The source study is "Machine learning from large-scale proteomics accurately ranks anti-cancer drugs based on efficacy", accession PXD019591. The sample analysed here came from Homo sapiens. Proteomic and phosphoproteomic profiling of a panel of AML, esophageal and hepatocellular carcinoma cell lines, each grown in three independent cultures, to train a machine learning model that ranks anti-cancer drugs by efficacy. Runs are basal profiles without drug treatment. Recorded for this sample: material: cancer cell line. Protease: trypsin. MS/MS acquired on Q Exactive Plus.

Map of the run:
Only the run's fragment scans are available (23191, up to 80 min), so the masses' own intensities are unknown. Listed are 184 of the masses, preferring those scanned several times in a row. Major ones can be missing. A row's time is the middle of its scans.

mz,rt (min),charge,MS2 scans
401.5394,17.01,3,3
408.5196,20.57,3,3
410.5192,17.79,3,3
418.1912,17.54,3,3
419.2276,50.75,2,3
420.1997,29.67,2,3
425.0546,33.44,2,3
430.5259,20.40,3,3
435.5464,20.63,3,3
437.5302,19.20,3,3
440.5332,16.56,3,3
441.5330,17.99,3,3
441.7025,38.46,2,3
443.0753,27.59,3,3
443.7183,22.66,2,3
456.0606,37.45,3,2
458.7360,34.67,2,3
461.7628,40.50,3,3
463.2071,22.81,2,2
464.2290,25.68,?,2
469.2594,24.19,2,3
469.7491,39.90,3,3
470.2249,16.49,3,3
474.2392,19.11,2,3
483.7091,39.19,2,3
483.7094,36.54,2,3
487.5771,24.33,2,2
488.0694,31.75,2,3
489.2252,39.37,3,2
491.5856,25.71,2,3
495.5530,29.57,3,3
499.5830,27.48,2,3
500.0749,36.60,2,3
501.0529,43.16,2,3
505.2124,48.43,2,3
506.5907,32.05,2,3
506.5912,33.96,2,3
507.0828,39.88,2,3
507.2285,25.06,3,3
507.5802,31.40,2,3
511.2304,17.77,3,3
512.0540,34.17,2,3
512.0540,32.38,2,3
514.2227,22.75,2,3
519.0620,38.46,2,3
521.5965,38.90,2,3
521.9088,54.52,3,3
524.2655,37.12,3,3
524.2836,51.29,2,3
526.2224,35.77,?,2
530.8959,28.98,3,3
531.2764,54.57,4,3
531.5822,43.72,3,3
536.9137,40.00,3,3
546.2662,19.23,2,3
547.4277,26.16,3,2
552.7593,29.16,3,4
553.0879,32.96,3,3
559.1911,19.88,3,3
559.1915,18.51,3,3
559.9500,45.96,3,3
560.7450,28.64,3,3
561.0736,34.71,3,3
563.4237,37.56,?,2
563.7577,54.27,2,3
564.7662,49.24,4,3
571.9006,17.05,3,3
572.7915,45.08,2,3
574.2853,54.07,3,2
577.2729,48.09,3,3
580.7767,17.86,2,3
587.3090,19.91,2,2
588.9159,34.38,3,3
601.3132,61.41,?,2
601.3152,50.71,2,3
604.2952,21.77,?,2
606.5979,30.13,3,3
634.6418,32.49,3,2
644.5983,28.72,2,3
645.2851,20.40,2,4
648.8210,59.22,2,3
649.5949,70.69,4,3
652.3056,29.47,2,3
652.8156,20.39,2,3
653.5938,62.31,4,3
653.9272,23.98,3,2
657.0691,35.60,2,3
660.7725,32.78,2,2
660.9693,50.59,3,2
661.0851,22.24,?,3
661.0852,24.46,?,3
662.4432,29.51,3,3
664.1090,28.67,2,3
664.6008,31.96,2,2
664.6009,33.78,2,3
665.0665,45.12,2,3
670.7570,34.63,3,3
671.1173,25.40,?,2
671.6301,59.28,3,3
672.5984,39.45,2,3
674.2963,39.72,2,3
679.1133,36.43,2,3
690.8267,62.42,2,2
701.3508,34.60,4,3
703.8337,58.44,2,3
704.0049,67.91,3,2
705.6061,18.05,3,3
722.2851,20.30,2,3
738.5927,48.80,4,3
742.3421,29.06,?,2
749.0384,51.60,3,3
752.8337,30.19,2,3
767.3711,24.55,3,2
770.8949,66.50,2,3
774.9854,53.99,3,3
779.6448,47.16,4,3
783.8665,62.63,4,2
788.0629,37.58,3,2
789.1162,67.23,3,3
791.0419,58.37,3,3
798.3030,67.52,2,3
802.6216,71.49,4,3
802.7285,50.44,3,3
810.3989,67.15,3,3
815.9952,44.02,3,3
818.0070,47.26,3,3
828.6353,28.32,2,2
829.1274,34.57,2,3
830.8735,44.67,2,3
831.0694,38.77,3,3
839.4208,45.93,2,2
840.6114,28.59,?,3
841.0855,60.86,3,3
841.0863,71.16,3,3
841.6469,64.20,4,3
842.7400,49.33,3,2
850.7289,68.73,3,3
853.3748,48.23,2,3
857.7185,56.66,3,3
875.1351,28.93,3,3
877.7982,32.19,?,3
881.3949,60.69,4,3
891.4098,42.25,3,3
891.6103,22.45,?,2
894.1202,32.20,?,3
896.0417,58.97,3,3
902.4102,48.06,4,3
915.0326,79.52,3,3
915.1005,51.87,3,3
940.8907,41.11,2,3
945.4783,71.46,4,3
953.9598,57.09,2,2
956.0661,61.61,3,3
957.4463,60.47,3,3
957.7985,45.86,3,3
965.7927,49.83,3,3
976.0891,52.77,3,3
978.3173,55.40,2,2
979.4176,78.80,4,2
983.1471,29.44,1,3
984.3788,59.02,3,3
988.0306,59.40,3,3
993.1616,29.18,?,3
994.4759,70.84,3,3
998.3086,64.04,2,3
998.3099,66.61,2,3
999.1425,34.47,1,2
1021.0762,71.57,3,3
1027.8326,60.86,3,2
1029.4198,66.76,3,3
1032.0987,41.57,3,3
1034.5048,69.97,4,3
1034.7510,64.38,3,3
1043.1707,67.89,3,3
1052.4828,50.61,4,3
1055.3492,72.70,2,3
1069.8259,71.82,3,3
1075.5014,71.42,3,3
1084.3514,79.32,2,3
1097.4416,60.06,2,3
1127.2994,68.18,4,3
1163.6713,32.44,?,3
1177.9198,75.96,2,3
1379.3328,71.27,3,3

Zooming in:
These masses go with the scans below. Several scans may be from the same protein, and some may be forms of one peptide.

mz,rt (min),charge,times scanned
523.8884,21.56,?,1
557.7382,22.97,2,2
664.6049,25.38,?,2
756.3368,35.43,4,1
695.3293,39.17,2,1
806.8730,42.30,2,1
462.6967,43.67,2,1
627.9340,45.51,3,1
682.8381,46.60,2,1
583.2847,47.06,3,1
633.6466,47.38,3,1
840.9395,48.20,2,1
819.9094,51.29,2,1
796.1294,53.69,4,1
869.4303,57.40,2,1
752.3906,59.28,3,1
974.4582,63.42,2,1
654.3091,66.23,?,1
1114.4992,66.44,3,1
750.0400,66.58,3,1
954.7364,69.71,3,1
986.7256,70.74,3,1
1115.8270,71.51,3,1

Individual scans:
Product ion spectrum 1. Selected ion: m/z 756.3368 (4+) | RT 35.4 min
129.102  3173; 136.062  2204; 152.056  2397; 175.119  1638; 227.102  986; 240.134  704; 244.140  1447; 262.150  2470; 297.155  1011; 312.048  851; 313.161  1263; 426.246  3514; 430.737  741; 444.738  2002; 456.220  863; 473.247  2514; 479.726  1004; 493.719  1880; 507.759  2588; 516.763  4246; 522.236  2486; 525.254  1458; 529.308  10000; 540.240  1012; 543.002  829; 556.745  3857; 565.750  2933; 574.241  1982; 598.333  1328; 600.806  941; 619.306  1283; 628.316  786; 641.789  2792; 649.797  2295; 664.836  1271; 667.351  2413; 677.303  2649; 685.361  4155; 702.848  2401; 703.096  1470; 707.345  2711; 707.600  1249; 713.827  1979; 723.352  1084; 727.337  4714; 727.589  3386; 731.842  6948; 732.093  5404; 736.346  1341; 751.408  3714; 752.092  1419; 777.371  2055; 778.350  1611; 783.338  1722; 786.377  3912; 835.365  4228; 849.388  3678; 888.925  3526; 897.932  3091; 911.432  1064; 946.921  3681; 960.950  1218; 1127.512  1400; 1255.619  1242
Candidates, best first: {"RSS[+79.9663]LPLDHGSPAQENPESEKSS[+79.9663]PAVSR": "85%", "RS[+79.9663]SLPLDHGSPAQENPESEKSS[+79.9663]PAVSR": "10%"}
Same sequence; the site is what is uncertain.
Source protein: DENN domain-containing protein 4C (DENND4C, Q5VZ89)
Ions assigned (first sequence):
129.102  3173 unassigned; 136.062  2204 unassigned; 152.056  2397 unassigned; 175.119  1638 y1; 227.102  986 internal PE; 240.134  704 unassigned; 244.140  1447 b2; 262.150  2470 y2; 297.155  1011 internal PAQ; 312.048  851 unassigned; 313.161  1263 b3-H3PO4; 426.246  3514 b4-H3PO4; 430.737  741 unassigned; 444.738  2002 b8-H3PO4^2; 456.220  863 y8^2; 473.247  2514 b9-H3PO4^2; 479.726  1004 unassigned; 493.719  1880 unassigned; 507.759  2588 unassigned; 516.763  4246 b10-H3PO4^2; 522.236  2486 b9^2; 525.254  1458 unassigned; 529.308  10000 y5; 540.240  1012 internal PAQEN; 543.002  829 unassigned; 556.745  3857 b10-H2O^2; 565.750  2933 b10^2; 574.241  1982 unassigned; 598.333  1328 y6-H3PO4; 600.806  941 b12-H3PO4^2; 619.306  1283 unassigned; 628.316  786 y12-H3PO4^2; 641.789  2792 unassigned; 649.797  2295 b12^2; 664.836  1271 b13-H3PO4^2; 667.351  2413 unassigned; 677.303  2649 y12^2; 685.361  4155 y7-H3PO4; 702.848  2401 unassigned; 703.096  1470 unassigned; 707.345  2711 unassigned; 707.600  1249 unassigned; 713.827  1979 b13^2; 723.352  1084 unassigned; 727.337  4714 unassigned; 727.589  3386 unassigned; 731.842  6948 p-H3PO4^4; 732.093  5404 p-H3PO4^4+i; 736.346  1341 unassigned; 751.408  3714 b7-H3PO4; 752.092  1419 unassigned; 777.371  2055 unassigned; 778.350  1611 b14^2; 783.338  1722 y7; 786.377  3912 b15-H3PO4^2; 835.365  4228 b15^2; 849.388  3678 b7; 888.925  3526 unassigned; 897.932  3091 y17-H3PO4^2; 911.432  1064 y8; 946.921  3681 y17^2; 960.950  1218 unassigned; 1127.512  1400 y10; 1255.619  1242 y12-H3PO4

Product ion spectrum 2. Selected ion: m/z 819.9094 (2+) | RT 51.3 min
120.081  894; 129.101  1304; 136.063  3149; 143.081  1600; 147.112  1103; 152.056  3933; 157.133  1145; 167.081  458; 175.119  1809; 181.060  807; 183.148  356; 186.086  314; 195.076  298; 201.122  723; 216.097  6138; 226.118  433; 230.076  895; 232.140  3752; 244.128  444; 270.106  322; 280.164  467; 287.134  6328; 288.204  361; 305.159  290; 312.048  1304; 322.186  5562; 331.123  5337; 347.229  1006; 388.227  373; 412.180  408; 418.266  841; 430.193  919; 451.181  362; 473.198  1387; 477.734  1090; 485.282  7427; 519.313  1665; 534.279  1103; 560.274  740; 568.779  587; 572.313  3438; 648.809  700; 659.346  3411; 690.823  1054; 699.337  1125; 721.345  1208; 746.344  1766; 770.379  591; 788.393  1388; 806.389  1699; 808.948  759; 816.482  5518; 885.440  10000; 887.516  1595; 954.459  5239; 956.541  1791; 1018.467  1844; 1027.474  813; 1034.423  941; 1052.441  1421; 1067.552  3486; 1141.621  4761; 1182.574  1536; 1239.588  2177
Candidates, best first: {"SQALGQS[+79.9663]APSLTASLK": "99%"}
Source protein: Microtubule-associated serine/threonine-protein kinase 4 (MAST4, O15021)
Ions assigned:
120.081  894 unassigned; 129.101  1304 y1-H2O; 136.063  3149 unassigned; 143.081  1600 unassigned; 147.112  1103 y1; 152.056  3933 unassigned; 157.133  1145 unassigned; 167.081  458 unassigned; 175.119  1809 unassigned; 181.060  807 unassigned; 183.148  356 unassigned; 186.086  314 unassigned; 195.076  298 unassigned; 201.122  723 unassigned; 216.097  6138 b2; 226.118  433 unassigned; 230.076  895 unassigned; 232.140  3752 unassigned; 244.128  444 unassigned; 270.106  322 b3-NH3; 280.164  467 unassigned; 287.134  6328 b3; 288.204  361 unassigned; 305.159  290 unassigned; 312.048  1304 unassigned; 322.186  5562 unassigned; 331.123  5337 unassigned; 347.229  1006 y3; 388.227  373 unassigned; 412.180  408 unassigned; 418.266  841 y4; 430.193  919 unassigned; 451.181  362 unassigned; 473.198  1387 unassigned; 477.734  1090 unassigned; 485.282  7427 unassigned; 519.313  1665 y5; 534.279  1103 unassigned; 560.274  740 unassigned; 568.779  587 unassigned; 572.313  3438 unassigned; 648.809  700 unassigned; 659.346  3411 unassigned; 690.823  1054 unassigned; 699.337  1125 unassigned; 721.345  1208 unassigned; 746.344  1766 unassigned; 770.379  591 unassigned; 788.393  1388 unassigned; 806.389  1699 unassigned; 808.948  759 unassigned; 816.482  5518 y8; 885.440  10000 unassigned; 887.516  1595 y9; 954.459  5239 unassigned; 956.541  1791 y10-H3PO4; 1018.467  1844 unassigned; 1027.474  813 unassigned; 1034.423  941 unassigned; 1052.441  1421 unassigned; 1067.552  3486 unassigned; 1141.621  4761 y12-H3PO4; 1182.574  1536 y11; 1239.588  2177 y12

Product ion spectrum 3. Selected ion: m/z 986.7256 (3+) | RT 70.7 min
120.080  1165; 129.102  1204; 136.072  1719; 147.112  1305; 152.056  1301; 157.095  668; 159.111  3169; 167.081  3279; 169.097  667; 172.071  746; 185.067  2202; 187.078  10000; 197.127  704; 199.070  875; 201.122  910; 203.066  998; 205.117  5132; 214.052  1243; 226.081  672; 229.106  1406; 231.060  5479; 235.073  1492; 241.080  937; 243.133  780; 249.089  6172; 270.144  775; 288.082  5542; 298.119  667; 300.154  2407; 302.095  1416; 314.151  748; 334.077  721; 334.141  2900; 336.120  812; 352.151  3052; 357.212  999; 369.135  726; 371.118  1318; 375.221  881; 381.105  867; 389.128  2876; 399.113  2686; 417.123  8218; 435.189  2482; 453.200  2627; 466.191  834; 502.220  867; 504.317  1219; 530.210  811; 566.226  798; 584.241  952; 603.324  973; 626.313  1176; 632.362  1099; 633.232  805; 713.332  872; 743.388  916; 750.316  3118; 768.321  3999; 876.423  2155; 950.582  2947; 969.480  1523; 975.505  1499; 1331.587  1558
Candidates, best first: {"DDGELGGNFLHSFQNDNYS[+79.9663]PSMTM[+15.9949]SV": "85%", "anything else": "15%"}
Source protein: Single-stranded DNA-binding protein 3 (SSBP3, Q9BWW4)
Ions assigned:
120.080  1165 imm(F); 129.102  1204 unassigned; 136.072  1719 unassigned; 147.112  1305 unassigned; 152.056  1301 unassigned; 157.095  668 unassigned; 159.111  3169 unassigned; 167.081  3279 unassigned; 169.097  667 unassigned; 172.071  746 unassigned; 185.067  2202 unassigned; 187.078  10000 unassigned; 197.127  704 unassigned; 199.070  875 unassigned; 201.122  910 unassigned; 203.066  998 a2; 205.117  5132 y2; 214.052  1243 unassigned; 226.081  672 unassigned; 229.106  1406 unassigned; 231.060  5479 b2; 235.073  1492 unassigned; 241.080  937 unassigned; 243.133  780 unassigned; 249.089  6172 unassigned; 270.144  775 unassigned; 288.082  5542 b3; 298.119  667 unassigned; 300.154  2407 internal GEL; 302.095  1416 internal DGE; 314.151  748 unassigned; 334.077  721 unassigned; 334.141  2900 y3-H2O; 336.120  812 internal TM[+15.9949]S; 352.151  3052 y3; 357.212  999 unassigned; 369.135  726 unassigned; 371.118  1318 unassigned; 375.221  881 unassigned; 381.105  867 unassigned; 389.128  2876 a4; 399.113  2686 b4-H2O; 417.123  8218 b4; 435.189  2482 y4-H2O; 453.200  2627 y4; 466.191  834 unassigned; 502.220  867 unassigned; 504.317  1219 unassigned; 530.210  811 b5; 566.226  798 y5-H2O; 584.241  952 y5; 603.324  973 unassigned; 626.313  1176 unassigned; 632.362  1099 unassigned; 633.232  805 unassigned; 713.332  872 unassigned; 743.388  916 unassigned; 750.316  3118 y7-H2O; 768.321  3999 y7; 876.423  2155 unassigned; 950.582  2947 unassigned; 969.480  1523 unassigned; 975.505  1499 unassigned; 1331.587  1558 unassigned

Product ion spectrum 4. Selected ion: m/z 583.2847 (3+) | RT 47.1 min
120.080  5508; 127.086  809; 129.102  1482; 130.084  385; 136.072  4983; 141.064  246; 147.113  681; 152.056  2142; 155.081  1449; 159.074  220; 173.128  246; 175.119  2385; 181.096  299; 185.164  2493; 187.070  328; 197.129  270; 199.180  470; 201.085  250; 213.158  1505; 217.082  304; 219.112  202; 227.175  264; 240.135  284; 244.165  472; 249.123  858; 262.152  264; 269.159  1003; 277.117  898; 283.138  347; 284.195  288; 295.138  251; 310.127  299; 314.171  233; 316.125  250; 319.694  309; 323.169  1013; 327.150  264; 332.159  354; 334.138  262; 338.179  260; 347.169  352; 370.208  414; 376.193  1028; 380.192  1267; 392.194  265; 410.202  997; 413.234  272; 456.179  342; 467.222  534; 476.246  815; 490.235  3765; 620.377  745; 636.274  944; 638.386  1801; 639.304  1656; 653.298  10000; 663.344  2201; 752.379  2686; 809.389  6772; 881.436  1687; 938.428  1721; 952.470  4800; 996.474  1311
Candidates, best first: {"GPPQSPVFEGVYNNSR": "99%"}
Source protein: Ataxin-2-like protein (ATXN2L, Q8WWM7)
Ions assigned:
120.080  5508 imm(F); 127.086  809 a2; 129.102  1482 unassigned; 130.084  385 unassigned; 136.072  4983 unassigned; 141.064  246 unassigned; 147.113  681 unassigned; 152.056  2142 unassigned; 155.081  1449 b2; 159.074  220 internal EG-CO; 173.128  246 unassigned; 175.119  2385 y1; 181.096  299 unassigned; 185.164  2493 unassigned; 187.070  328 internal EG; 197.129  270 internal PV; 199.180  470 unassigned; 201.085  250 unassigned; 213.158  1505 unassigned; 217.082  304 unassigned; 219.112  202 unassigned; 227.175  264 unassigned; 240.135  284 unassigned; 244.165  472 unassigned; 249.123  858 internal FE-CO; 262.152  264 y2; 269.159  1003 unassigned; 277.117  898 internal FE; 283.138  347 unassigned; 284.195  288 unassigned; 295.138  251 unassigned; 310.127  299 unassigned; 314.171  233 unassigned; 316.125  250 internal NNS; 319.694  309 unassigned; 323.169  1013 internal PPQ; 327.150  264 y5^2; 332.159  354 unassigned; 334.138  262 internal FEG; 338.179  260 unassigned; 347.169  352 unassigned; 370.208  414 unassigned; 376.193  1028 y3; 380.192  1267 b4; 392.194  265 unassigned; 410.202  997 internal PPQS; 413.234  272 unassigned; 456.179  342 unassigned; 467.222  534 b5; 476.246  815 unassigned; 490.235  3765 y4; 620.377  745 unassigned; 636.274  944 y5-NH3; 638.386  1801 unassigned; 639.304  1656 unassigned; 653.298  10000 y5; 663.344  2201 b7; 752.379  2686 unassigned; 809.389  6772 y7; 881.436  1687 unassigned; 938.428  1721 y8; 952.470  4800 unassigned; 996.474  1311 b10

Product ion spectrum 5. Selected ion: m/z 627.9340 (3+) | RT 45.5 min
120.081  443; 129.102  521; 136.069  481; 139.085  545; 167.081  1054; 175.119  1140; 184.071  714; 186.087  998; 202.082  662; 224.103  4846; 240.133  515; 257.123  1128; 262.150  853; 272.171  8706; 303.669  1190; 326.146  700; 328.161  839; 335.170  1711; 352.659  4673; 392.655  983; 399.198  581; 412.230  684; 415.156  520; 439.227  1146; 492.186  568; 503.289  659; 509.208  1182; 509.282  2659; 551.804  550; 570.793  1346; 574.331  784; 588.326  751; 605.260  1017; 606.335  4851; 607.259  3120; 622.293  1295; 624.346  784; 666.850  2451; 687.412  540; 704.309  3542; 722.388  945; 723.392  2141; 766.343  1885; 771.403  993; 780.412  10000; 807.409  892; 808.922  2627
Candidates, best first: {"NS[+79.9663]PNNISGISNPPGT[+79.9663]PR": "90%", "NSPNNIS[+79.9663]GISNPPGT[+79.9663]PR": "10%"}
Same sequence; the site is what is uncertain.
Source protein: Single-stranded DNA-binding protein 3 (SSBP3, Q9BWW4)
Ions assigned (first sequence):
120.081  443 unassigned; 129.102  521 unassigned; 136.069  481 unassigned; 139.085  545 unassigned; 167.081  1054 unassigned; 175.119  1140 y1; 184.071  714 b2-H3PO4; 186.087  998 unassigned; 202.082  662 internal SN; 224.103  4846 unassigned; 240.133  515 unassigned; 257.123  1128 unassigned; 262.150  853 unassigned; 272.171  8706 y2; 303.669  1190 y6-H3PO4^2; 326.146  700 internal PNN; 328.161  839 unassigned; 335.170  1711 unassigned; 352.659  4673 y6^2; 392.655  983 unassigned; 399.198  581 unassigned; 412.230  684 y4-H3PO4; 415.156  520 unassigned; 439.227  1146 internal PNNI; 492.186  568 unassigned; 503.289  659 unassigned; 509.208  1182 b5-H3PO4; 509.282  2659 y5-H3PO4; 551.804  550 unassigned; 570.793  1346 unassigned; 574.331  784 unassigned; 588.326  751 unassigned; 605.260  1017 unassigned; 606.335  4851 y6-H3PO4; 607.259  3120 y5; 622.293  1295 b6-H3PO4; 624.346  784 unassigned; 666.850  2451 unassigned; 687.412  540 unassigned; 704.309  3542 y6; 722.388  945 unassigned; 723.392  2141 unassigned; 766.343  1885 b8-H3PO4; 771.403  993 unassigned; 780.412  10000 unassigned; 807.409  892 y8-H3PO4; 808.922  2627 unassigned

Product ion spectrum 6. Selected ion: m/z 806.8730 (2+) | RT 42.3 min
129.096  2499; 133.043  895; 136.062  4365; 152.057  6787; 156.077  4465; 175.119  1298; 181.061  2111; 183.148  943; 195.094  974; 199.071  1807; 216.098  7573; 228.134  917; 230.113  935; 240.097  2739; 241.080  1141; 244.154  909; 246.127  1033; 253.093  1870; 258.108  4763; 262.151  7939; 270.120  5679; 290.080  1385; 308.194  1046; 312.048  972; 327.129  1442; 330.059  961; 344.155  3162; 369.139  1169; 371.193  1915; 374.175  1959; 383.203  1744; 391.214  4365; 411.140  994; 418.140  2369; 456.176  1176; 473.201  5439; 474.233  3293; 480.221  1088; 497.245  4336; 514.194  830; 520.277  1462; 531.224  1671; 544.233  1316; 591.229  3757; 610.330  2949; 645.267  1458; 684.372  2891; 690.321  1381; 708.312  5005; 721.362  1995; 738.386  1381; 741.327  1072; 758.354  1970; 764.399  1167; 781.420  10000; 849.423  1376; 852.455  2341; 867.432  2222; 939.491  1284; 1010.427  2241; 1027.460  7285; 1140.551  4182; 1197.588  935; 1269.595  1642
Candidates, best first: {"SQQEIC[+57.0215]EQLNINH": "99%"}
Source protein: Ubiquitin conjugation factor E4 A (UBE4A, Q14139)
Ions assigned:
129.096  2499 unassigned; 133.043  895 imm(C(cam)); 136.062  4365 unassigned; 152.057  6787 unassigned; 156.077  4465 y1; 175.119  1298 unassigned; 181.061  2111 unassigned; 183.148  943 unassigned; 195.094  974 unassigned; 199.071  1807 b2-NH3; 216.098  7573 b2; 228.134  917 internal LN; 230.113  935 internal QE-CO; 240.097  2739 internal QE-H2O; 241.080  1141 unassigned; 244.154  909 unassigned; 246.127  1033 unassigned; 253.093  1870 y2-NH3; 258.108  4763 internal QE; 262.151  7939 unassigned; 270.120  5679 y2; 290.080  1385 internal C[+57.0215]E; 308.194  1046 unassigned; 312.048  972 unassigned; 327.129  1442 b3-NH3; 330.059  961 unassigned; 344.155  3162 b3; 369.139  1169 unassigned; 371.193  1915 internal QEI; 374.175  1959 unassigned; 383.203  1744 y3; 391.214  4365 unassigned; 411.140  994 unassigned; 418.140  2369 internal C[+57.0215]EQ; 456.176  1176 b4-NH3; 473.201  5439 b4; 474.233  3293 unassigned; 480.221  1088 y4-NH3; 497.245  4336 y4; 514.194  830 unassigned; 520.277  1462 unassigned; 531.224  1671 internal QEIC[+57.0215]; 544.233  1316 unassigned; 591.229  3757 unassigned; 610.330  2949 y5; 645.267  1458 unassigned; 684.372  2891 unassigned; 690.321  1381 y11-H2O^2; 708.312  5005 unassigned; 721.362  1995 y6-NH3; 738.386  1381 y6; 741.327  1072 unassigned; 758.354  1970 unassigned; 764.399  1167 unassigned; 781.420  10000 unassigned; 849.423  1376 y7-H2O; 852.455  2341 unassigned; 867.432  2222 y7; 939.491  1284 unassigned; 1010.427  2241 y8-NH3; 1027.460  7285 y8; 1140.551  4182 y9; 1197.588  935 unassigned; 1269.595  1642 y10

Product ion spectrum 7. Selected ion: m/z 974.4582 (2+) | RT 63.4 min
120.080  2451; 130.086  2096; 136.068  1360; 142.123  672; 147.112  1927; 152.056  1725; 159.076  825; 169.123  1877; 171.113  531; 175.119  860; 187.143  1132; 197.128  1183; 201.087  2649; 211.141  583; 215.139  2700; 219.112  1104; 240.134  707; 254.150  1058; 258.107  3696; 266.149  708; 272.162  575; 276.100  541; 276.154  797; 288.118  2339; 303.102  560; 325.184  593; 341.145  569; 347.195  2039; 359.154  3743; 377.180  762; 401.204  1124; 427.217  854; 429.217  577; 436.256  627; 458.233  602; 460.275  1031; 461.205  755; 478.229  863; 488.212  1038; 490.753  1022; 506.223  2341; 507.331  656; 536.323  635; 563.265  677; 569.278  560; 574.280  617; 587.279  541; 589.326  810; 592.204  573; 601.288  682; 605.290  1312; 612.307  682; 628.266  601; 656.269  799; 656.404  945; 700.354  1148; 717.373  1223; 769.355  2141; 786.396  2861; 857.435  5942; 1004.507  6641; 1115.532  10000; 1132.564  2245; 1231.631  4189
Candidates, best first: {"ITGEAFVQFAS[+79.9663]QELAEK": "99%"}
Source protein: Heterogeneous nuclear ribonucleoprotein F (HNRNPF, P52597)
Ions assigned:
120.080  2451 imm(F); 130.086  2096 y1-NH3; 136.068  1360 unassigned; 142.123  672 unassigned; 147.112  1927 y1; 152.056  1725 unassigned; 159.076  825 internal TG; 169.123  1877 unassigned; 171.113  531 unassigned; 175.119  860 unassigned; 187.143  1132 a2; 197.128  1183 b2-H2O; 201.087  2649 internal EA; 211.141  583 unassigned; 215.139  2700 b2; 219.112  1104 internal AF; 240.134  707 unassigned; 254.150  1058 b3-H2O; 258.107  3696 internal QE; 266.149  708 unassigned; 272.162  575 b3; 276.100  541 unassigned; 276.154  797 y2; 288.118  2339 internal TGE; 303.102  560 unassigned; 325.184  593 unassigned; 341.145  569 unassigned; 347.195  2039 y3; 359.154  3743 internal TGEA; 377.180  762 unassigned; 401.204  1124 b4; 427.217  854 unassigned; 429.217  577 y8-H3PO4^2; 436.256  627 unassigned; 458.233  602 unassigned; 460.275  1031 y4; 461.205  755 unassigned; 478.229  863 unassigned; 488.212  1038 unassigned; 490.753  1022 unassigned; 506.223  2341 unassigned; 507.331  656 unassigned; 536.323  635 unassigned; 563.265  677 unassigned; 569.278  560 unassigned; 574.280  617 unassigned; 587.279  541 unassigned; 589.326  810 y5; 592.204  573 unassigned; 601.288  682 b6-H2O; 605.290  1312 unassigned; 612.307  682 unassigned; 628.266  601 unassigned; 656.269  799 unassigned; 656.404  945 unassigned; 700.354  1148 b7-H2O; 717.373  1223 y6; 769.355  2141 unassigned; 786.396  2861 y7-H3PO4; 857.435  5942 y8-H3PO4; 1004.507  6641 y9-H3PO4; 1115.532  10000 unassigned; 1132.564  2245 y10-H3PO4; 1231.631  4189 y11-H3PO4

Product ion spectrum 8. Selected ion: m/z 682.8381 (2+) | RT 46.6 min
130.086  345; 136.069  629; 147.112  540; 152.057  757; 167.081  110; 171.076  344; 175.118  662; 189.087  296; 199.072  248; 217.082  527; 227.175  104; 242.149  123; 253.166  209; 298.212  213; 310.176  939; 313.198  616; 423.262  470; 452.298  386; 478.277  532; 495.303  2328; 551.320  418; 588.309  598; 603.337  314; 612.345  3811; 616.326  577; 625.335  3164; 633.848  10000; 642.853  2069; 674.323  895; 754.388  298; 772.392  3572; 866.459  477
Candidates, best first: unassigned

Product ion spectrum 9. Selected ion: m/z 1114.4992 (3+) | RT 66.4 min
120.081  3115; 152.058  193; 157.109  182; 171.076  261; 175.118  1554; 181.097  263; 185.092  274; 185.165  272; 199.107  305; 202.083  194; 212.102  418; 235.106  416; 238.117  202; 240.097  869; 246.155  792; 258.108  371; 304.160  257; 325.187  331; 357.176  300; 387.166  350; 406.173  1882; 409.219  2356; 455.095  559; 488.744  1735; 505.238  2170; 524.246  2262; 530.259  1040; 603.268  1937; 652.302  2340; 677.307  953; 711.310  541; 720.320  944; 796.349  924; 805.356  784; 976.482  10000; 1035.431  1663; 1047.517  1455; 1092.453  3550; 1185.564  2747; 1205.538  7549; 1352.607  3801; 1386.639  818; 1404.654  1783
Candidates, best first: {"[-17.0265]-QNPTVGSHC[+57.0215]AGLFSTSVLGGS[+79.9663]SSAPNLQDYAR": "30%", "[-17.0265]-QNPTVGSHC[+57.0215]AGLFSTSVLGGSS[+79.9663]SAPNLQDYAR": "25%", "[-17.0265]-QNPTVGSHC[+57.0215]AGLFSTSVLGGSSS[+79.9663]APNLQDYAR": "20%", "[-17.0265]-QNPTVGSHC[+57.0215]AGLFSTS[+79.9663]VLGGSSSAPNLQDYAR": "5%", "anything else": "20%"}
Same sequence; the site is what is uncertain.
Source protein: Inositol hexakisphosphate and diphosphoinositol-pentakisphosphate kinase 2 (PPIP5K2, O43314)
Ions assigned (first sequence):
120.081  3115 imm(F); 152.058  193 unassigned; 157.109  182 y1-H2O; 171.076  261 unassigned; 175.118  1554 y1; 181.097  263 internal PT-H2O; 185.092  274 unassigned; 185.165  272 unassigned; 199.107  305 internal PT; 202.083  194 unassigned; 212.102  418 internal NP; 235.106  416 internal FS; 238.117  202 unassigned; 240.097  869 unassigned; 246.155  792 y2; 258.108  371 unassigned; 304.160  257 unassigned; 325.187  331 internal PNL; 357.176  300 internal LQD; 387.166  350 unassigned; 406.173  1882 b4-H2O; 409.219  2356 y3; 455.095  559 unassigned; 488.744  1735 y8^2; 505.238  2170 b5-H2O; 524.246  2262 y4; 530.259  1040 unassigned; 603.268  1937 b12^2; 652.302  2340 y5; 677.307  953 unassigned; 711.310  541 b14-H2O^2; 720.320  944 b14^2; 796.349  924 unassigned; 805.356  784 b16-H2O^2; 976.482  10000 y8; 1035.431  1663 b10; 1047.517  1455 y9; 1092.453  3550 b11; 1185.564  2747 unassigned; 1205.538  7549 b12; 1352.607  3801 b13; 1386.639  818 unassigned; 1404.654  1783 y14-H3PO4

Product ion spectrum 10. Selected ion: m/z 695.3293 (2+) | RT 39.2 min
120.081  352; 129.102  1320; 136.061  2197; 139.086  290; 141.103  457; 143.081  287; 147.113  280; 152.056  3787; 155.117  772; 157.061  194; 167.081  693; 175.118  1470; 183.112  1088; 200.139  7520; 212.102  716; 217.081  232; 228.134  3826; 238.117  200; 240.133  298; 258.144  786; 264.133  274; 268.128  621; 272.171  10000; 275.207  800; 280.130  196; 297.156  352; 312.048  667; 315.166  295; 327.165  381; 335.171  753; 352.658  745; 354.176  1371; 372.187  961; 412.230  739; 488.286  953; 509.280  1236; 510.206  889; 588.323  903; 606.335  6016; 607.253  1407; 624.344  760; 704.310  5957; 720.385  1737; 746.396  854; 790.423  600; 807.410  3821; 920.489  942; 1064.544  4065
Compared with scan 5, the neutral mass is about 492.14 Da lighter. Shared peaks include scan 5's y1, y2, y5, y6 and y6^2.
Candidates, best first: {"NISGISNPPGT[+79.9663]PR": "99%"}
Source protein: Single-stranded DNA-binding protein 3 (SSBP3, Q9BWW4)
Ions assigned:
120.081  352 unassigned; 129.102  1320 unassigned; 136.061  2197 unassigned; 139.086  290 unassigned; 141.103  457 unassigned; 143.081  287 unassigned; 147.113  280 unassigned; 152.056  3787 unassigned; 155.117  772 unassigned; 157.061  194 unassigned; 167.081  693 unassigned; 175.118  1470 y1; 183.112  1088 unassigned; 200.139  7520 a2; 212.102  716 internal NP; 217.081  232 unassigned; 228.134  3826 b2; 238.117  200 unassigned; 240.133  298 internal ISG-H2O; 258.144  786 internal ISG; 264.133  274 unassigned; 268.128  621 unassigned; 272.171  10000 y2; 275.207  800 unassigned; 280.130  196 unassigned; 297.156  352 b3-H2O; 312.048  667 unassigned; 315.166  295 b3; 327.165  381 unassigned; 335.171  753 unassigned; 352.658  745 y6^2; 354.176  1371 b4-H2O; 372.187  961 b4; 412.230  739 y4-H3PO4; 488.286  953 unassigned; 509.280  1236 y5-H3PO4; 510.206  889 y4; 588.323  903 unassigned; 606.335  6016 y6-H3PO4; 607.253  1407 y5; 624.344  760 unassigned; 704.310  5957 y6; 720.385  1737 unassigned; 746.396  854 unassigned; 790.423  600 unassigned; 807.410  3821 y8-H3PO4; 920.489  942 y9-H3PO4; 1064.544  4065 y11-H3PO4

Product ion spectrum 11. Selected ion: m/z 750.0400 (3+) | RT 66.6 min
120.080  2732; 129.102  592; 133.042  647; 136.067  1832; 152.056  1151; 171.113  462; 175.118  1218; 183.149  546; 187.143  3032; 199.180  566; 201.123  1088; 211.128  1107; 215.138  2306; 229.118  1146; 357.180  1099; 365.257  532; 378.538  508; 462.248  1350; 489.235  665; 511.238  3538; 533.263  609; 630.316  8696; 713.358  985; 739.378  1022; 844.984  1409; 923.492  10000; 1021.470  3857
Candidates, best first: {"EVIGGLC[+57.0215]SLANIPLT[+79.9663]PETQR": "90%"}
Source protein: Transcription factor AP-4 (TFAP4, Q01664)
Ions assigned:
120.080  2732 unassigned; 129.102  592 unassigned; 133.042  647 imm(C(cam)); 136.067  1832 unassigned; 152.056  1151 unassigned; 171.113  462 internal IG; 175.118  1218 y1; 183.149  546 unassigned; 187.143  3032 unassigned; 199.180  566 unassigned; 201.123  1088 a2; 211.128  1107 unassigned; 215.138  2306 unassigned; 229.118  1146 b2; 357.180  1099 y6-H3PO4^2; 365.257  532 unassigned; 378.538  508 unassigned; 462.248  1350 y8-H3PO4^2; 489.235  665 unassigned; 511.238  3538 y8^2; 533.263  609 y4; 630.316  8696 y5; 713.358  985 y6-H3PO4; 739.378  1022 unassigned; 844.984  1409 unassigned; 923.492  10000 y8-H3PO4; 1021.470  3857 y8

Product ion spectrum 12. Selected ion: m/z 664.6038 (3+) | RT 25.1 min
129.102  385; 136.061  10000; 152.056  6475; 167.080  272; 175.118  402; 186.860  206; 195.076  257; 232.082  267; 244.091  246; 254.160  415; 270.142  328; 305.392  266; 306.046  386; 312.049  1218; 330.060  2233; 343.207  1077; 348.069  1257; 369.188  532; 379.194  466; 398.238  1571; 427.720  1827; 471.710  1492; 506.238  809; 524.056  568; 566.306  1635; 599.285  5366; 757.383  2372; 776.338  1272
Candidates, best first: {"RPDHSGGS[+79.9663]PS[+79.9663]PPTSEPAR": "70%", "RPDHS[+79.9663]GGSPS[+79.9663]PPTSEPAR": "20%"}
Same sequence; the site is what is uncertain.
Source protein: Smad nuclear-interacting protein 1 (SNIP1, Q8TAD8)
Ions assigned (first sequence):
129.102  385 unassigned; 136.061  10000 unassigned; 152.056  6475 unassigned; 167.080  272 unassigned; 175.118  402 y1; 186.860  206 unassigned; 195.076  257 unassigned; 232.082  267 unassigned; 244.091  246 unassigned; 254.160  415 b2; 270.142  328 unassigned; 305.392  266 unassigned; 306.046  386 unassigned; 312.049  1218 unassigned; 330.060  2233 unassigned; 343.207  1077 y3; 348.069  1257 unassigned; 369.188  532 b3; 379.194  466 y7^2; 398.238  1571 unassigned; 427.720  1827 y8^2; 471.710  1492 unassigned; 506.238  809 unassigned; 524.056  568 unassigned; 566.306  1635 unassigned; 599.285  5366 unassigned; 757.383  2372 y7; 776.338  1272 b8-H3PO4

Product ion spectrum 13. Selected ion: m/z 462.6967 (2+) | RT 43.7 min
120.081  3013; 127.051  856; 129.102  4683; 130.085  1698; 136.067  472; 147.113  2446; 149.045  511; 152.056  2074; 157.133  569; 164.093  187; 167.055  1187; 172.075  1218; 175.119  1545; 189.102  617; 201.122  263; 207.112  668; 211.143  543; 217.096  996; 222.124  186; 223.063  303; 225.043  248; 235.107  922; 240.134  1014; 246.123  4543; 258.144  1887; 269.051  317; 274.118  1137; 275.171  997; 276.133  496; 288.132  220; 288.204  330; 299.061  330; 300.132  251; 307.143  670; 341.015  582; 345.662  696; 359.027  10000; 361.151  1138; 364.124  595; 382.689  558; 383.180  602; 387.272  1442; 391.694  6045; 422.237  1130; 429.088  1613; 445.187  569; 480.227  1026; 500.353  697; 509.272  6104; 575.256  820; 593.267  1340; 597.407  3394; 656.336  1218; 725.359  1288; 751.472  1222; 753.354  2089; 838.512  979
Candidates, best first: {"TS[+79.9663]FSFQK": "75%", "T[+79.9663]SFSFQK": "20%"}
Same sequence; the site is what is uncertain.
Source protein: Target of rapamycin complex 2 subunit MAPKAP1 (MAPKAP1, Q9BPZ7)
Ions assigned (first sequence):
120.081  3013 imm(F); 127.051  856 unassigned; 129.102  4683 y1-H2O; 130.085  1698 y1-NH3; 136.067  472 unassigned; 147.113  2446 y1; 149.045  511 unassigned; 152.056  2074 unassigned; 157.133  569 unassigned; 164.093  187 unassigned; 167.055  1187 unassigned; 172.075  1218 unassigned; 175.119  1545 unassigned; 189.102  617 unassigned; 201.122  263 unassigned; 207.112  668 unassigned; 211.143  543 unassigned; 217.096  996 unassigned; 222.124  186 unassigned; 223.063  303 unassigned; 225.043  248 unassigned; 235.107  922 unassigned; 240.134  1014 unassigned; 246.123  4543 unassigned; 258.144  1887 y2-NH3; 269.051  317 b2; 274.118  1137 unassigned; 275.171  997 y2; 276.133  496 unassigned; 288.132  220 unassigned; 288.204  330 unassigned; 299.061  330 unassigned; 300.132  251 unassigned; 307.143  670 unassigned; 341.015  582 unassigned; 345.662  696 unassigned; 359.027  10000 unassigned; 361.151  1138 unassigned; 364.124  595 unassigned; 382.689  558 unassigned; 383.180  602 unassigned; 387.272  1442 unassigned; 391.694  6045 unassigned; 422.237  1130 y3; 429.088  1613 unassigned; 445.187  569 unassigned; 480.227  1026 unassigned; 500.353  697 unassigned; 509.272  6104 y4; 575.256  820 unassigned; 593.267  1340 unassigned; 597.407  3394 unassigned; 656.336  1218 y5; 725.359  1288 y6-H3PO4; 751.472  1222 unassigned; 753.354  2089 unassigned; 838.512  979 unassigned

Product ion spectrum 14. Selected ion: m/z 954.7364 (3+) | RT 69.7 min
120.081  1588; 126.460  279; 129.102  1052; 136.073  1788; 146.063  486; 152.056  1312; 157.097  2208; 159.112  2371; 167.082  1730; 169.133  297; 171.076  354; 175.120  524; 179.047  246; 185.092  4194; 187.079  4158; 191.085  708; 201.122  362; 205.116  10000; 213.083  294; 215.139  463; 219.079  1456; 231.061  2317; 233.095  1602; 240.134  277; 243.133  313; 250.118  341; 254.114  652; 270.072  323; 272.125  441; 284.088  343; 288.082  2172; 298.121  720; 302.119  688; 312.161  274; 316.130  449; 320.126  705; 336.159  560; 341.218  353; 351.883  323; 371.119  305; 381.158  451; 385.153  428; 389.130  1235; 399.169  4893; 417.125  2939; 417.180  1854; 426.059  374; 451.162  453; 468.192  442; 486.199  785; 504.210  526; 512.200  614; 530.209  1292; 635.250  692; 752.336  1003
Against scan 3, the neutral mass is about 95.97 Da lighter. Shared peaks include scan 3's b2, b3, b4, b5 and y2.
Candidates, best first: {"DDGELGGNFLHSFQNDNYSPSMTMSV": "90%"}
Source protein: Single-stranded DNA-binding protein 3 (SSBP3, Q9BWW4)
Ions assigned:
120.081  1588 imm(F); 126.460  279 unassigned; 129.102  1052 unassigned; 136.073  1788 imm(Y); 146.063  486 unassigned; 152.056  1312 unassigned; 157.097  2208 unassigned; 159.112  2371 unassigned; 167.082  1730 unassigned; 169.133  297 unassigned; 171.076  354 unassigned; 175.120  524 unassigned; 179.047  246 unassigned; 185.092  4194 unassigned; 187.079  4158 unassigned; 191.085  708 unassigned; 201.122  362 unassigned; 205.116  10000 y2; 213.083  294 unassigned; 215.139  463 unassigned; 219.079  1456 unassigned; 231.061  2317 b2; 233.095  1602 unassigned; 240.134  277 unassigned; 243.133  313 unassigned; 250.118  341 unassigned; 254.114  652 internal SPS-H2O; 270.072  323 b3-H2O; 272.125  441 internal SPS; 284.088  343 unassigned; 288.082  2172 b3; 298.121  720 internal PSM-H2O; 302.119  688 internal SMT-H2O; 312.161  274 unassigned; 316.130  449 internal PSM; 320.126  705 internal SMT; 336.159  560 y3; 341.218  353 unassigned; 351.883  323 unassigned; 371.119  305 unassigned; 381.158  451 unassigned; 385.153  428 unassigned; 389.130  1235 a4; 399.169  4893 unassigned; 417.125  2939 b4; 417.180  1854 internal PSMT; 426.059  374 unassigned; 451.162  453 unassigned; 468.192  442 unassigned; 486.199  785 unassigned; 504.210  526 unassigned; 512.200  614 b5-H2O; 530.209  1292 b5; 635.250  692 internal PSMTMS; 752.336  1003 y7

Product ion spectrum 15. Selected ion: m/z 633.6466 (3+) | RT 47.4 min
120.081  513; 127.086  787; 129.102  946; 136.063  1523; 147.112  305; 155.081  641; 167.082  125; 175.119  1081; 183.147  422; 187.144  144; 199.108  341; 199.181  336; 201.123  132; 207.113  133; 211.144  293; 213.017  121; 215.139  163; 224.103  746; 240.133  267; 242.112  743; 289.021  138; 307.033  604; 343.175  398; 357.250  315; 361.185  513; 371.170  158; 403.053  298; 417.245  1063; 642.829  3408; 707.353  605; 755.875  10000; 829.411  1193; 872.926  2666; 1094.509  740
Candidates, best first: {"GPSFPEPLREEQDLER": "90%"}
Source protein: Uroporphyrinogen decarboxylase (UROD, P06132)
Ions assigned:
120.081  513 imm(F); 127.086  787 a2; 129.102  946 unassigned; 136.063  1523 unassigned; 147.112  305 unassigned; 155.081  641 b2; 167.082  125 unassigned; 175.119  1081 y1; 183.147  422 internal PL-CO; 187.144  144 unassigned; 199.108  341 unassigned; 199.181  336 unassigned; 201.123  132 unassigned; 207.113  133 unassigned; 211.144  293 internal PL; 213.017  121 unassigned; 215.139  163 unassigned; 224.103  746 b3-H2O; 240.133  267 unassigned; 242.112  743 b3; 289.021  138 unassigned; 307.033  604 unassigned; 343.175  398 unassigned; 357.250  315 unassigned; 361.185  513 unassigned; 371.170  158 b4-H2O; 403.053  298 unassigned; 417.245  1063 y3; 642.829  3408 y10^2; 707.353  605 y11^2; 755.875  10000 y12^2; 829.411  1193 y13^2; 872.926  2666 y14^2; 1094.509  740 unassigned

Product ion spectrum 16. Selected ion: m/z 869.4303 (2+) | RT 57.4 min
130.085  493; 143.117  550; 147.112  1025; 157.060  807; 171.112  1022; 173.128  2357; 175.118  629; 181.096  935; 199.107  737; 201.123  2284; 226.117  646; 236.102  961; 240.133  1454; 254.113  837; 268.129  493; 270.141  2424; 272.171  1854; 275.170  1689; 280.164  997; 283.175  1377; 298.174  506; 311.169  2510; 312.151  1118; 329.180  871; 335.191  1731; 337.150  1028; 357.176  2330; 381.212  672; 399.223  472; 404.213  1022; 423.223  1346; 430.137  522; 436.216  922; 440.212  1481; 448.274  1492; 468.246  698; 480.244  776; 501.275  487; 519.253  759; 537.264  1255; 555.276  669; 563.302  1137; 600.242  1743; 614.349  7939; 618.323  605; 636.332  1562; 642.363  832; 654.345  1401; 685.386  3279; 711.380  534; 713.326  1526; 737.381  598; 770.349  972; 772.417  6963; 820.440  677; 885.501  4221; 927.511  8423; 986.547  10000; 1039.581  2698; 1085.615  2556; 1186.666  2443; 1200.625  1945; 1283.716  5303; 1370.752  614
Candidates, best first: {"SLS[+79.9663]SPTVTLSAPLEGAK": "60%", "SLSS[+79.9663]PTVTLSAPLEGAK": "15%", "S[+79.9663]LSSPTVTLSAPLEGAK": "15%"}
Same sequence; the site is what is uncertain.
Source protein: Isoform 5 of E3 ubiquitin-protein ligase NEDD4-like (NEDD4L, Q96PU5-5) (or a close relative)
Ions assigned (first sequence):
130.085  493 y1-NH3; 143.117  550 unassigned; 147.112  1025 y1; 157.060  807 unassigned; 171.112  1022 internal PT-CO; 173.128  2357 a2; 175.118  629 unassigned; 181.096  935 internal PT-H2O; 199.107  737 internal PT; 201.123  2284 b2; 226.117  646 unassigned; 236.102  961 unassigned; 240.133  1454 unassigned; 254.113  837 unassigned; 268.129  493 unassigned; 270.141  2424 b3-H3PO4; 272.171  1854 unassigned; 275.170  1689 y3; 280.164  997 internal PTV-H2O; 283.175  1377 unassigned; 298.174  506 internal PTV; 311.169  2510 unassigned; 312.151  1118 unassigned; 329.180  871 unassigned; 335.191  1731 unassigned; 337.150  1028 unassigned; 357.176  2330 b4-H3PO4; 381.212  672 unassigned; 399.223  472 internal PTVT; 404.213  1022 y4; 423.223  1346 unassigned; 430.137  522 unassigned; 436.216  922 unassigned; 440.212  1481 unassigned; 448.274  1492 unassigned; 468.246  698 internal PLEGA; 480.244  776 unassigned; 501.275  487 unassigned; 519.253  759 unassigned; 537.264  1255 unassigned; 555.276  669 b6-H3PO4; 563.302  1137 unassigned; 600.242  1743 unassigned; 614.349  7939 y6; 618.323  605 unassigned; 636.332  1562 unassigned; 642.363  832 y13^2; 654.345  1401 b7-H3PO4; 685.386  3279 y7; 711.380  534 unassigned; 713.326  1526 unassigned; 737.381  598 unassigned; 770.349  972 unassigned; 772.417  6963 y8; 820.440  677 p-H3PO4^2; 885.501  4221 y9; 927.511  8423 unassigned; 986.547  10000 y10; 1039.581  2698 unassigned; 1085.615  2556 y11; 1186.666  2443 y12; 1200.625  1945 unassigned; 1283.716  5303 y13; 1370.752  614 y14

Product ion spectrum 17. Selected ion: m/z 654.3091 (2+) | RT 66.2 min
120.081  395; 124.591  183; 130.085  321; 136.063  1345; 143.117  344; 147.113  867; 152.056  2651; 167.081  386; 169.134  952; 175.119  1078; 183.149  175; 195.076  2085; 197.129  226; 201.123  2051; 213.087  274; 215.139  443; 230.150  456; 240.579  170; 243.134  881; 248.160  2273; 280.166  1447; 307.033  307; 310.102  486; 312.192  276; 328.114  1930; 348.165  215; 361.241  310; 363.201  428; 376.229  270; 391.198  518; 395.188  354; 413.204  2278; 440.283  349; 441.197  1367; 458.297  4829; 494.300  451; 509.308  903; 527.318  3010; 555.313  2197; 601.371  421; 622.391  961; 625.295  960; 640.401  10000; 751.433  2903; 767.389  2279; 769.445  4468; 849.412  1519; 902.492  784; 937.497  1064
Candidates, best first: {"[-17.0265]-QTDLELS[+79.9663]PLTK": "99%"}
Source protein: Spindle and kinetochore-associated protein 2 (SKA2, Q8WVK7)
Ions assigned:
120.081  395 unassigned; 124.591  183 unassigned; 130.085  321 y1-NH3; 136.063  1345 unassigned; 143.117  344 unassigned; 147.113  867 y1; 152.056  2651 unassigned; 167.081  386 unassigned; 169.134  952 unassigned; 175.119  1078 unassigned; 183.149  175 unassigned; 195.076  2085 b2-H2O; 197.129  226 internal LT-H2O; 201.123  2051 unassigned; 213.087  274 b2; 215.139  443 internal LT; 230.150  456 y2-H2O; 240.579  170 unassigned; 243.134  881 internal LE; 248.160  2273 y2; 280.166  1447 unassigned; 307.033  307 unassigned; 310.102  486 b3-H2O; 312.192  276 internal PLT; 328.114  1930 b3; 348.165  215 unassigned; 361.241  310 y3; 363.201  428 unassigned; 376.229  270 unassigned; 391.198  518 unassigned; 395.188  354 unassigned; 413.204  2278 a4; 440.283  349 y4-H2O; 441.197  1367 b4; 458.297  4829 y4; 494.300  451 unassigned; 509.308  903 unassigned; 527.318  3010 y5-H3PO4; 555.313  2197 unassigned; 601.371  421 unassigned; 622.391  961 unassigned; 625.295  960 y5; 640.401  10000 y6-H3PO4; 751.433  2903 unassigned; 767.389  2279 unassigned; 769.445  4468 y7-H3PO4; 849.412  1519 unassigned; 902.492  784 unassigned; 937.497  1064 unassigned

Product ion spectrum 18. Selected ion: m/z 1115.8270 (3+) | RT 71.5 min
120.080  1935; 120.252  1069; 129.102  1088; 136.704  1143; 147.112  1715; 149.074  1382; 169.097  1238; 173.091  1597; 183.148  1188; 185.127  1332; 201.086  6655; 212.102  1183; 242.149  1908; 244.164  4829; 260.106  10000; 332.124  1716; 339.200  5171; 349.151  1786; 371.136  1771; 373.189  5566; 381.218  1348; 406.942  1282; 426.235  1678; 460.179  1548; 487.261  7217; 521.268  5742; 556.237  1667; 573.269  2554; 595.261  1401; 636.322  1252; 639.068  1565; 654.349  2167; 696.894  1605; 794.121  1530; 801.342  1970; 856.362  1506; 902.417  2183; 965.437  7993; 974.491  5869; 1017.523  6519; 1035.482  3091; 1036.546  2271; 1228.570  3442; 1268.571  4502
Candidates, best first: {"AEMQLMSPLQISDPFGSFPHS[+79.9663]PTMDNYPK": "85%", "anything else": "15%"}
Source protein: Early growth response protein 1 (EGR1, P18146)
Ions assigned:
120.080  1935 imm(F); 120.252  1069 unassigned; 129.102  1088 y1-H2O; 136.704  1143 unassigned; 147.112  1715 y1; 149.074  1382 unassigned; 169.097  1238 unassigned; 173.091  1597 a2; 183.148  1188 unassigned; 185.127  1332 unassigned; 201.086  6655 b2; 212.102  1183 unassigned; 242.149  1908 unassigned; 244.164  4829 y2; 260.106  10000 unassigned; 332.124  1716 b3; 339.200  5171 internal PLQ; 349.151  1786 unassigned; 371.136  1771 unassigned; 373.189  5566 internal MQL; 381.218  1348 unassigned; 406.942  1282 unassigned; 426.235  1678 internal SPLQ; 460.179  1548 b4; 487.261  7217 unassigned; 521.268  5742 y4; 556.237  1667 b5-NH3; 573.269  2554 b5; 595.261  1401 unassigned; 636.322  1252 unassigned; 639.068  1565 unassigned; 654.349  2167 unassigned; 696.894  1605 unassigned; 794.121  1530 unassigned; 801.342  1970 unassigned; 856.362  1506 unassigned; 902.417  2183 y16-H3PO4^2; 965.437  7993 y8; 974.491  5869 unassigned; 1017.523  6519 unassigned; 1035.482  3091 unassigned; 1036.546  2271 unassigned; 1228.570  3442 unassigned; 1268.571  4502 y11-H3PO4

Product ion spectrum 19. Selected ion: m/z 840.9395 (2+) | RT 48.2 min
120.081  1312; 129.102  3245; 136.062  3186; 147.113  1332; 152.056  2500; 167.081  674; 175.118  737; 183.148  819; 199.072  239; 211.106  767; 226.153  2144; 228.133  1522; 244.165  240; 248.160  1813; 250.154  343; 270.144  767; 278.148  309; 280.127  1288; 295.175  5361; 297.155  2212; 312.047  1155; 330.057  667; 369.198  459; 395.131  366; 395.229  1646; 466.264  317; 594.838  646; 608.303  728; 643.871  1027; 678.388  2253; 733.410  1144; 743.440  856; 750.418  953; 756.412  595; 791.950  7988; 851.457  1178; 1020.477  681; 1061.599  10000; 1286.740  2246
Candidates, best first: {"VQS[+79.9663]PKPITGGLGAFTK": "99%"}
Source protein: YEATS domain-containing protein 2 (YEATS2, Q9ULM3)
Ions assigned:
120.081  1312 imm(F); 129.102  3245 y1-H2O; 136.062  3186 unassigned; 147.113  1332 y1; 152.056  2500 unassigned; 167.081  674 unassigned; 175.118  737 unassigned; 183.148  819 unassigned; 199.072  239 unassigned; 211.106  767 b2-NH3; 226.153  2144 internal PK; 228.133  1522 b2; 244.165  240 unassigned; 248.160  1813 y2; 250.154  343 unassigned; 270.144  767 unassigned; 278.148  309 unassigned; 280.127  1288 unassigned; 295.175  5361 unassigned; 297.155  2212 b3-H3PO4; 312.047  1155 unassigned; 330.057  667 unassigned; 369.198  459 unassigned; 395.131  366 b3; 395.229  1646 y3; 466.264  317 y4; 594.838  646 b13-H3PO4^2; 608.303  728 b12^2; 643.871  1027 y13^2; 678.388  2253 y14-H3PO4^2; 733.410  1144 unassigned; 743.440  856 unassigned; 750.418  953 y8; 756.412  595 unassigned; 791.950  7988 p-H3PO4^2; 851.457  1178 y9; 1020.477  681 unassigned; 1061.599  10000 y11; 1286.740  2246 y13

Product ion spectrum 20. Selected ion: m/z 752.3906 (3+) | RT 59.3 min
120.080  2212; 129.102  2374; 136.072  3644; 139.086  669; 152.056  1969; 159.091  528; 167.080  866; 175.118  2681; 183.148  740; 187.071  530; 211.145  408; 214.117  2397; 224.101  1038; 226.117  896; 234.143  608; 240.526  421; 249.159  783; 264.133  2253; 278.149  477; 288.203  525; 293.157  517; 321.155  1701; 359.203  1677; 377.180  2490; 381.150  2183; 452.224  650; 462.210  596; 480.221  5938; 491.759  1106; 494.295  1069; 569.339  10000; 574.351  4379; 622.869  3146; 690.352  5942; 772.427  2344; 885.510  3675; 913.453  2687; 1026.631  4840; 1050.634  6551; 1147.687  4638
Candidates, best first: {"ADHGVPLPGS[+79.9663]PPPTVALPLPSR": "90%"}
Source protein: Ubiquitin carboxyl-terminal hydrolase 21 (USP21, Q9UK80)
Ions assigned:
120.080  2212 unassigned; 129.102  2374 unassigned; 136.072  3644 unassigned; 139.086  669 unassigned; 152.056  1969 unassigned; 159.091  528 unassigned; 167.080  866 unassigned; 175.118  2681 y1; 183.148  740 internal PL-CO; 187.071  530 b2; 211.145  408 internal PL; 214.117  2397 unassigned; 224.101  1038 unassigned; 226.117  896 unassigned; 234.143  608 unassigned; 240.526  421 unassigned; 249.159  783 unassigned; 264.133  2253 unassigned; 278.149  477 unassigned; 288.203  525 unassigned; 293.157  517 unassigned; 321.155  1701 unassigned; 359.203  1677 y3; 377.180  2490 unassigned; 381.150  2183 b4; 452.224  650 a5; 462.210  596 b5-H2O; 480.221  5938 b5; 491.759  1106 unassigned; 494.295  1069 unassigned; 569.339  10000 y5; 574.351  4379 y11^2; 622.869  3146 y12^2; 690.352  5942 b7; 772.427  2344 unassigned; 885.510  3675 unassigned; 913.453  2687 b10-H3PO4; 1026.631  4840 unassigned; 1050.634  6551 y10; 1147.687  4638 y11

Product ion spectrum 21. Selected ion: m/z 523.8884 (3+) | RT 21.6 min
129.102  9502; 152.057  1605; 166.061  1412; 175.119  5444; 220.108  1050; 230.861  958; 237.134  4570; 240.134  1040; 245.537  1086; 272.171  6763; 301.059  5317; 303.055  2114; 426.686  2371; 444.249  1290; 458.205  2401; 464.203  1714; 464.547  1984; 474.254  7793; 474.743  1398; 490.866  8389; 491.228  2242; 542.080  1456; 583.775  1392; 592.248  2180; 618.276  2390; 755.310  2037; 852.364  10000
Candidates, best first: {"VHS[+79.9663]GEKPYQC[+57.0215]ER": "99%"}
Source protein: Zinc finger protein 740 (ZNF740, Q8NDX6)
Ions assigned:
129.102  9502 unassigned; 152.057  1605 unassigned; 166.061  1412 unassigned; 175.119  5444 y1; 220.108  1050 unassigned; 230.861  958 unassigned; 237.134  4570 b2; 240.134  1040 unassigned; 245.537  1086 unassigned; 272.171  6763 unassigned; 301.059  5317 unassigned; 303.055  2114 unassigned; 426.686  2371 y6^2; 444.249  1290 unassigned; 458.205  2401 unassigned; 464.203  1714 unassigned; 464.547  1984 unassigned; 474.254  7793 unassigned; 474.743  1398 unassigned; 490.866  8389 y11^3; 491.228  2242 p-H3PO4^3; 542.080  1456 unassigned; 583.775  1392 unassigned; 592.248  2180 y4; 618.276  2390 y10-H3PO4^2; 755.310  2037 y5; 852.364  10000 y6

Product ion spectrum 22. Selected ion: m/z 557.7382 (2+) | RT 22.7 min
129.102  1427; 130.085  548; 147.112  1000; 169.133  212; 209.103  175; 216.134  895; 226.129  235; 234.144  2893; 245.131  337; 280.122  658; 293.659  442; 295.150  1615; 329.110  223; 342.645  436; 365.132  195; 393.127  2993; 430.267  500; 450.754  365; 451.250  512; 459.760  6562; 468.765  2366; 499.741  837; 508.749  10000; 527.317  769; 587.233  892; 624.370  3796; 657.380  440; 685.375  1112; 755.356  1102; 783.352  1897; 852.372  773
Candidates, best first: {"S[+79.9663]RS[+79.9663]PPPVSK": "99%"}
Source protein: Serine/arginine-rich splicing factor 2 (SRSF2, Q01130)
Ions assigned:
129.102  1427 y1-H2O; 130.085  548 y1-NH3; 147.112  1000 y1; 169.133  212 unassigned; 209.103  175 unassigned; 216.134  895 y2-H2O; 226.129  235 b2-H3PO4; 234.144  2893 y2; 245.131  337 unassigned; 280.122  658 unassigned; 293.659  442 unassigned; 295.150  1615 unassigned; 329.110  223 unassigned; 342.645  436 b6-H3PO4^2; 365.132  195 unassigned; 393.127  2993 b3-H3PO4; 430.267  500 y4; 450.754  365 unassigned; 451.250  512 unassigned; 459.760  6562 unassigned; 468.765  2366 unassigned; 499.741  837 unassigned; 508.749  10000 p-H3PO4^2; 527.317  769 y5; 587.233  892 b5-H3PO4; 624.370  3796 y6; 657.380  440 unassigned; 685.375  1112 unassigned; 755.356  1102 unassigned; 783.352  1897 b7-H3PO4; 852.372  773 unassigned

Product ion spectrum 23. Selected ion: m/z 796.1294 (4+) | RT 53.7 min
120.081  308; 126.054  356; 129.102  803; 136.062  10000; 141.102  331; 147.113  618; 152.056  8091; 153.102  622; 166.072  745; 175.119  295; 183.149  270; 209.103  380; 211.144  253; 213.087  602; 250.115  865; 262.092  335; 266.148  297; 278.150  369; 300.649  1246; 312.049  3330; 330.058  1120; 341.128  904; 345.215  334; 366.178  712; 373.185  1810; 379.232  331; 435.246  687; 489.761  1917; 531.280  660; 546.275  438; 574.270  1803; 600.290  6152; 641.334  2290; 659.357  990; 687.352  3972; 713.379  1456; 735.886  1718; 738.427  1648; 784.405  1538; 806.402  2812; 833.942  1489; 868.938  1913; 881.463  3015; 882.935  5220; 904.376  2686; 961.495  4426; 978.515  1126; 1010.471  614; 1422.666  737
Candidates, best first: {"LSEHS[+79.9663]GPPIVIRDSPVPC[+57.0215]T[+79.9663]PPALPPC[+57.0215]AR at M+1": "35%", "LS[+79.9663]EHSGPPIVIRDSPVPC[+57.0215]T[+79.9663]PPALPPC[+57.0215]AR at M+1": "30%", "LSEHSGPPIVIRDS[+79.9663]PVPC[+57.0215]T[+79.9663]PPALPPC[+57.0215]AR at M+1": "25%"}
Same sequence; the site is what is uncertain.
Source protein: Uncharacterized protein C15orf39 (C15orf39, Q6ZRI6)
Ions assigned (first sequence):
120.081  308 unassigned; 126.054  356 unassigned; 129.102  803 unassigned; 136.062  10000 unassigned; 141.102  331 unassigned; 147.113  618 unassigned; 152.056  8091 unassigned; 153.102  622 unassigned; 166.072  745 unassigned; 175.119  295 y1; 183.149  270 unassigned; 209.103  380 unassigned; 211.144  253 unassigned; 213.087  602 unassigned; 250.115  865 unassigned; 262.092  335 unassigned; 266.148  297 internal PPA; 278.150  369 unassigned; 300.649  1246 y5^2; 312.049  3330 unassigned; 330.058  1120 unassigned; 341.128  904 unassigned; 345.215  334 unassigned; 366.178  712 unassigned; 373.185  1810 unassigned; 379.232  331 internal PPAL; 435.246  687 unassigned; 489.761  1917 y9^2; 531.280  660 y10-H3PO4^2; 546.275  438 unassigned; 574.270  1803 unassigned; 600.290  6152 y5; 641.334  2290 unassigned; 659.357  990 unassigned; 687.352  3972 unassigned; 713.379  1456 y6; 735.886  1718 b14-H3PO4^2; 738.427  1648 unassigned; 784.405  1538 y7; 806.402  2812 unassigned; 833.942  1489 b16-H3PO4^2; 868.938  1913 unassigned; 881.463  3015 y8; 882.935  5220 b16^2; 904.376  2686 unassigned; 961.495  4426 y9-NH3; 978.515  1126 y9; 1010.471  614 unassigned; 1422.666  737 unassigned

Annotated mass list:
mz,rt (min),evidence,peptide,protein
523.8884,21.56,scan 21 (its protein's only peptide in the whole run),VHS[+79.9663]GEKPYQC[+57.0215]ER,ZNF740 (rests on one peptide)
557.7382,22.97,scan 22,S[+79.9663]RS[+79.9663]PPPVSK,SRSF2
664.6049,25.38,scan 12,RPDHSGGS[+79.9663]PS[+79.9663]PPTSEPAR (site uncertain),SNIP1
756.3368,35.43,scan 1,RSS[+79.9663]LPLDHGSPAQENPESEKSS[+79.9663]PAVSR (site uncertain),DENND4C
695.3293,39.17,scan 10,NISGISNPPGT[+79.9663]PR,SSBP3
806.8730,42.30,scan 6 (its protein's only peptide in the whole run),SQQEIC[+57.0215]EQLNINH,UBE4A (rests on one peptide)
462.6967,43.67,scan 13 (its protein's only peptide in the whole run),TS[+79.9663]FSFQK (site uncertain),MAPKAP1 (rests on one peptide)
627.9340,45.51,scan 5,NS[+79.9663]PNNISGISNPPGT[+79.9663]PR (site uncertain),SSBP3
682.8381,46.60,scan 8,no label,-
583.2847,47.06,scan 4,GPPQSPVFEGVYNNSR,ATXN2L
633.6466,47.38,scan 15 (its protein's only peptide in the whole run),GPSFPEPLREEQDLER,UROD (rests on one peptide)
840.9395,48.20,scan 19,VQS[+79.9663]PKPITGGLGAFTK,YEATS2
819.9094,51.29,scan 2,SQALGQS[+79.9663]APSLTASLK,MAST4
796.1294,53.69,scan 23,LSEHS[+79.9663]GPPIVIRDSPVPC[+57.0215]T[+79.9663]PPALPPC[+57.0215]AR at M+1 (site uncertain),C15orf39
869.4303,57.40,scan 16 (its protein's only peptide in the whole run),SLS[+79.9663]SPTVTLSAPLEGAK (site uncertain),NEDD4L (or a close relative) (rests on one peptide)
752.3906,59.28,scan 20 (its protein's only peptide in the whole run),ADHGVPLPGS[+79.9663]PPPTVALPLPSR,USP21 (rests on one peptide)
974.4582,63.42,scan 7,ITGEAFVQFAS[+79.9663]QELAEK,HNRNPF
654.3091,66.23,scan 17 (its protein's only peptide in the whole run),[-17.0265]-QTDLELS[+79.9663]PLTK,SKA2 (rests on one peptide)
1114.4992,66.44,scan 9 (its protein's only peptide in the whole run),[-17.0265]-QNPTVGSHC[+57.0215]AGLFSTSVLGGS[+79.9663]SSAPNLQDYAR (site uncertain),PPIP5K2 (rests on one peptide)
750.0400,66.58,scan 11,EVIGGLC[+57.0215]SLANIPLT[+79.9663]PETQR,TFAP4
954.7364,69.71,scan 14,DDGELGGNFLHSFQNDNYSPSMTMSV,SSBP3
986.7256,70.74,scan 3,DDGELGGNFLHSFQNDNYS[+79.9663]PSMTM[+15.9949]SV,SSBP3
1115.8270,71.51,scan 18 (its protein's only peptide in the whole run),AEMQLMSPLQISDPFGSFPHS[+79.9663]PTMDNYPK,EGR1 (rests on one peptide)

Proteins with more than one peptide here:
- Scans 3, 5, 10 and 14: 3 peptides of Single-stranded DNA-binding protein 3 (SSBP3, Q9BWW4). These scans cover residues 346-388 of its 388 residues.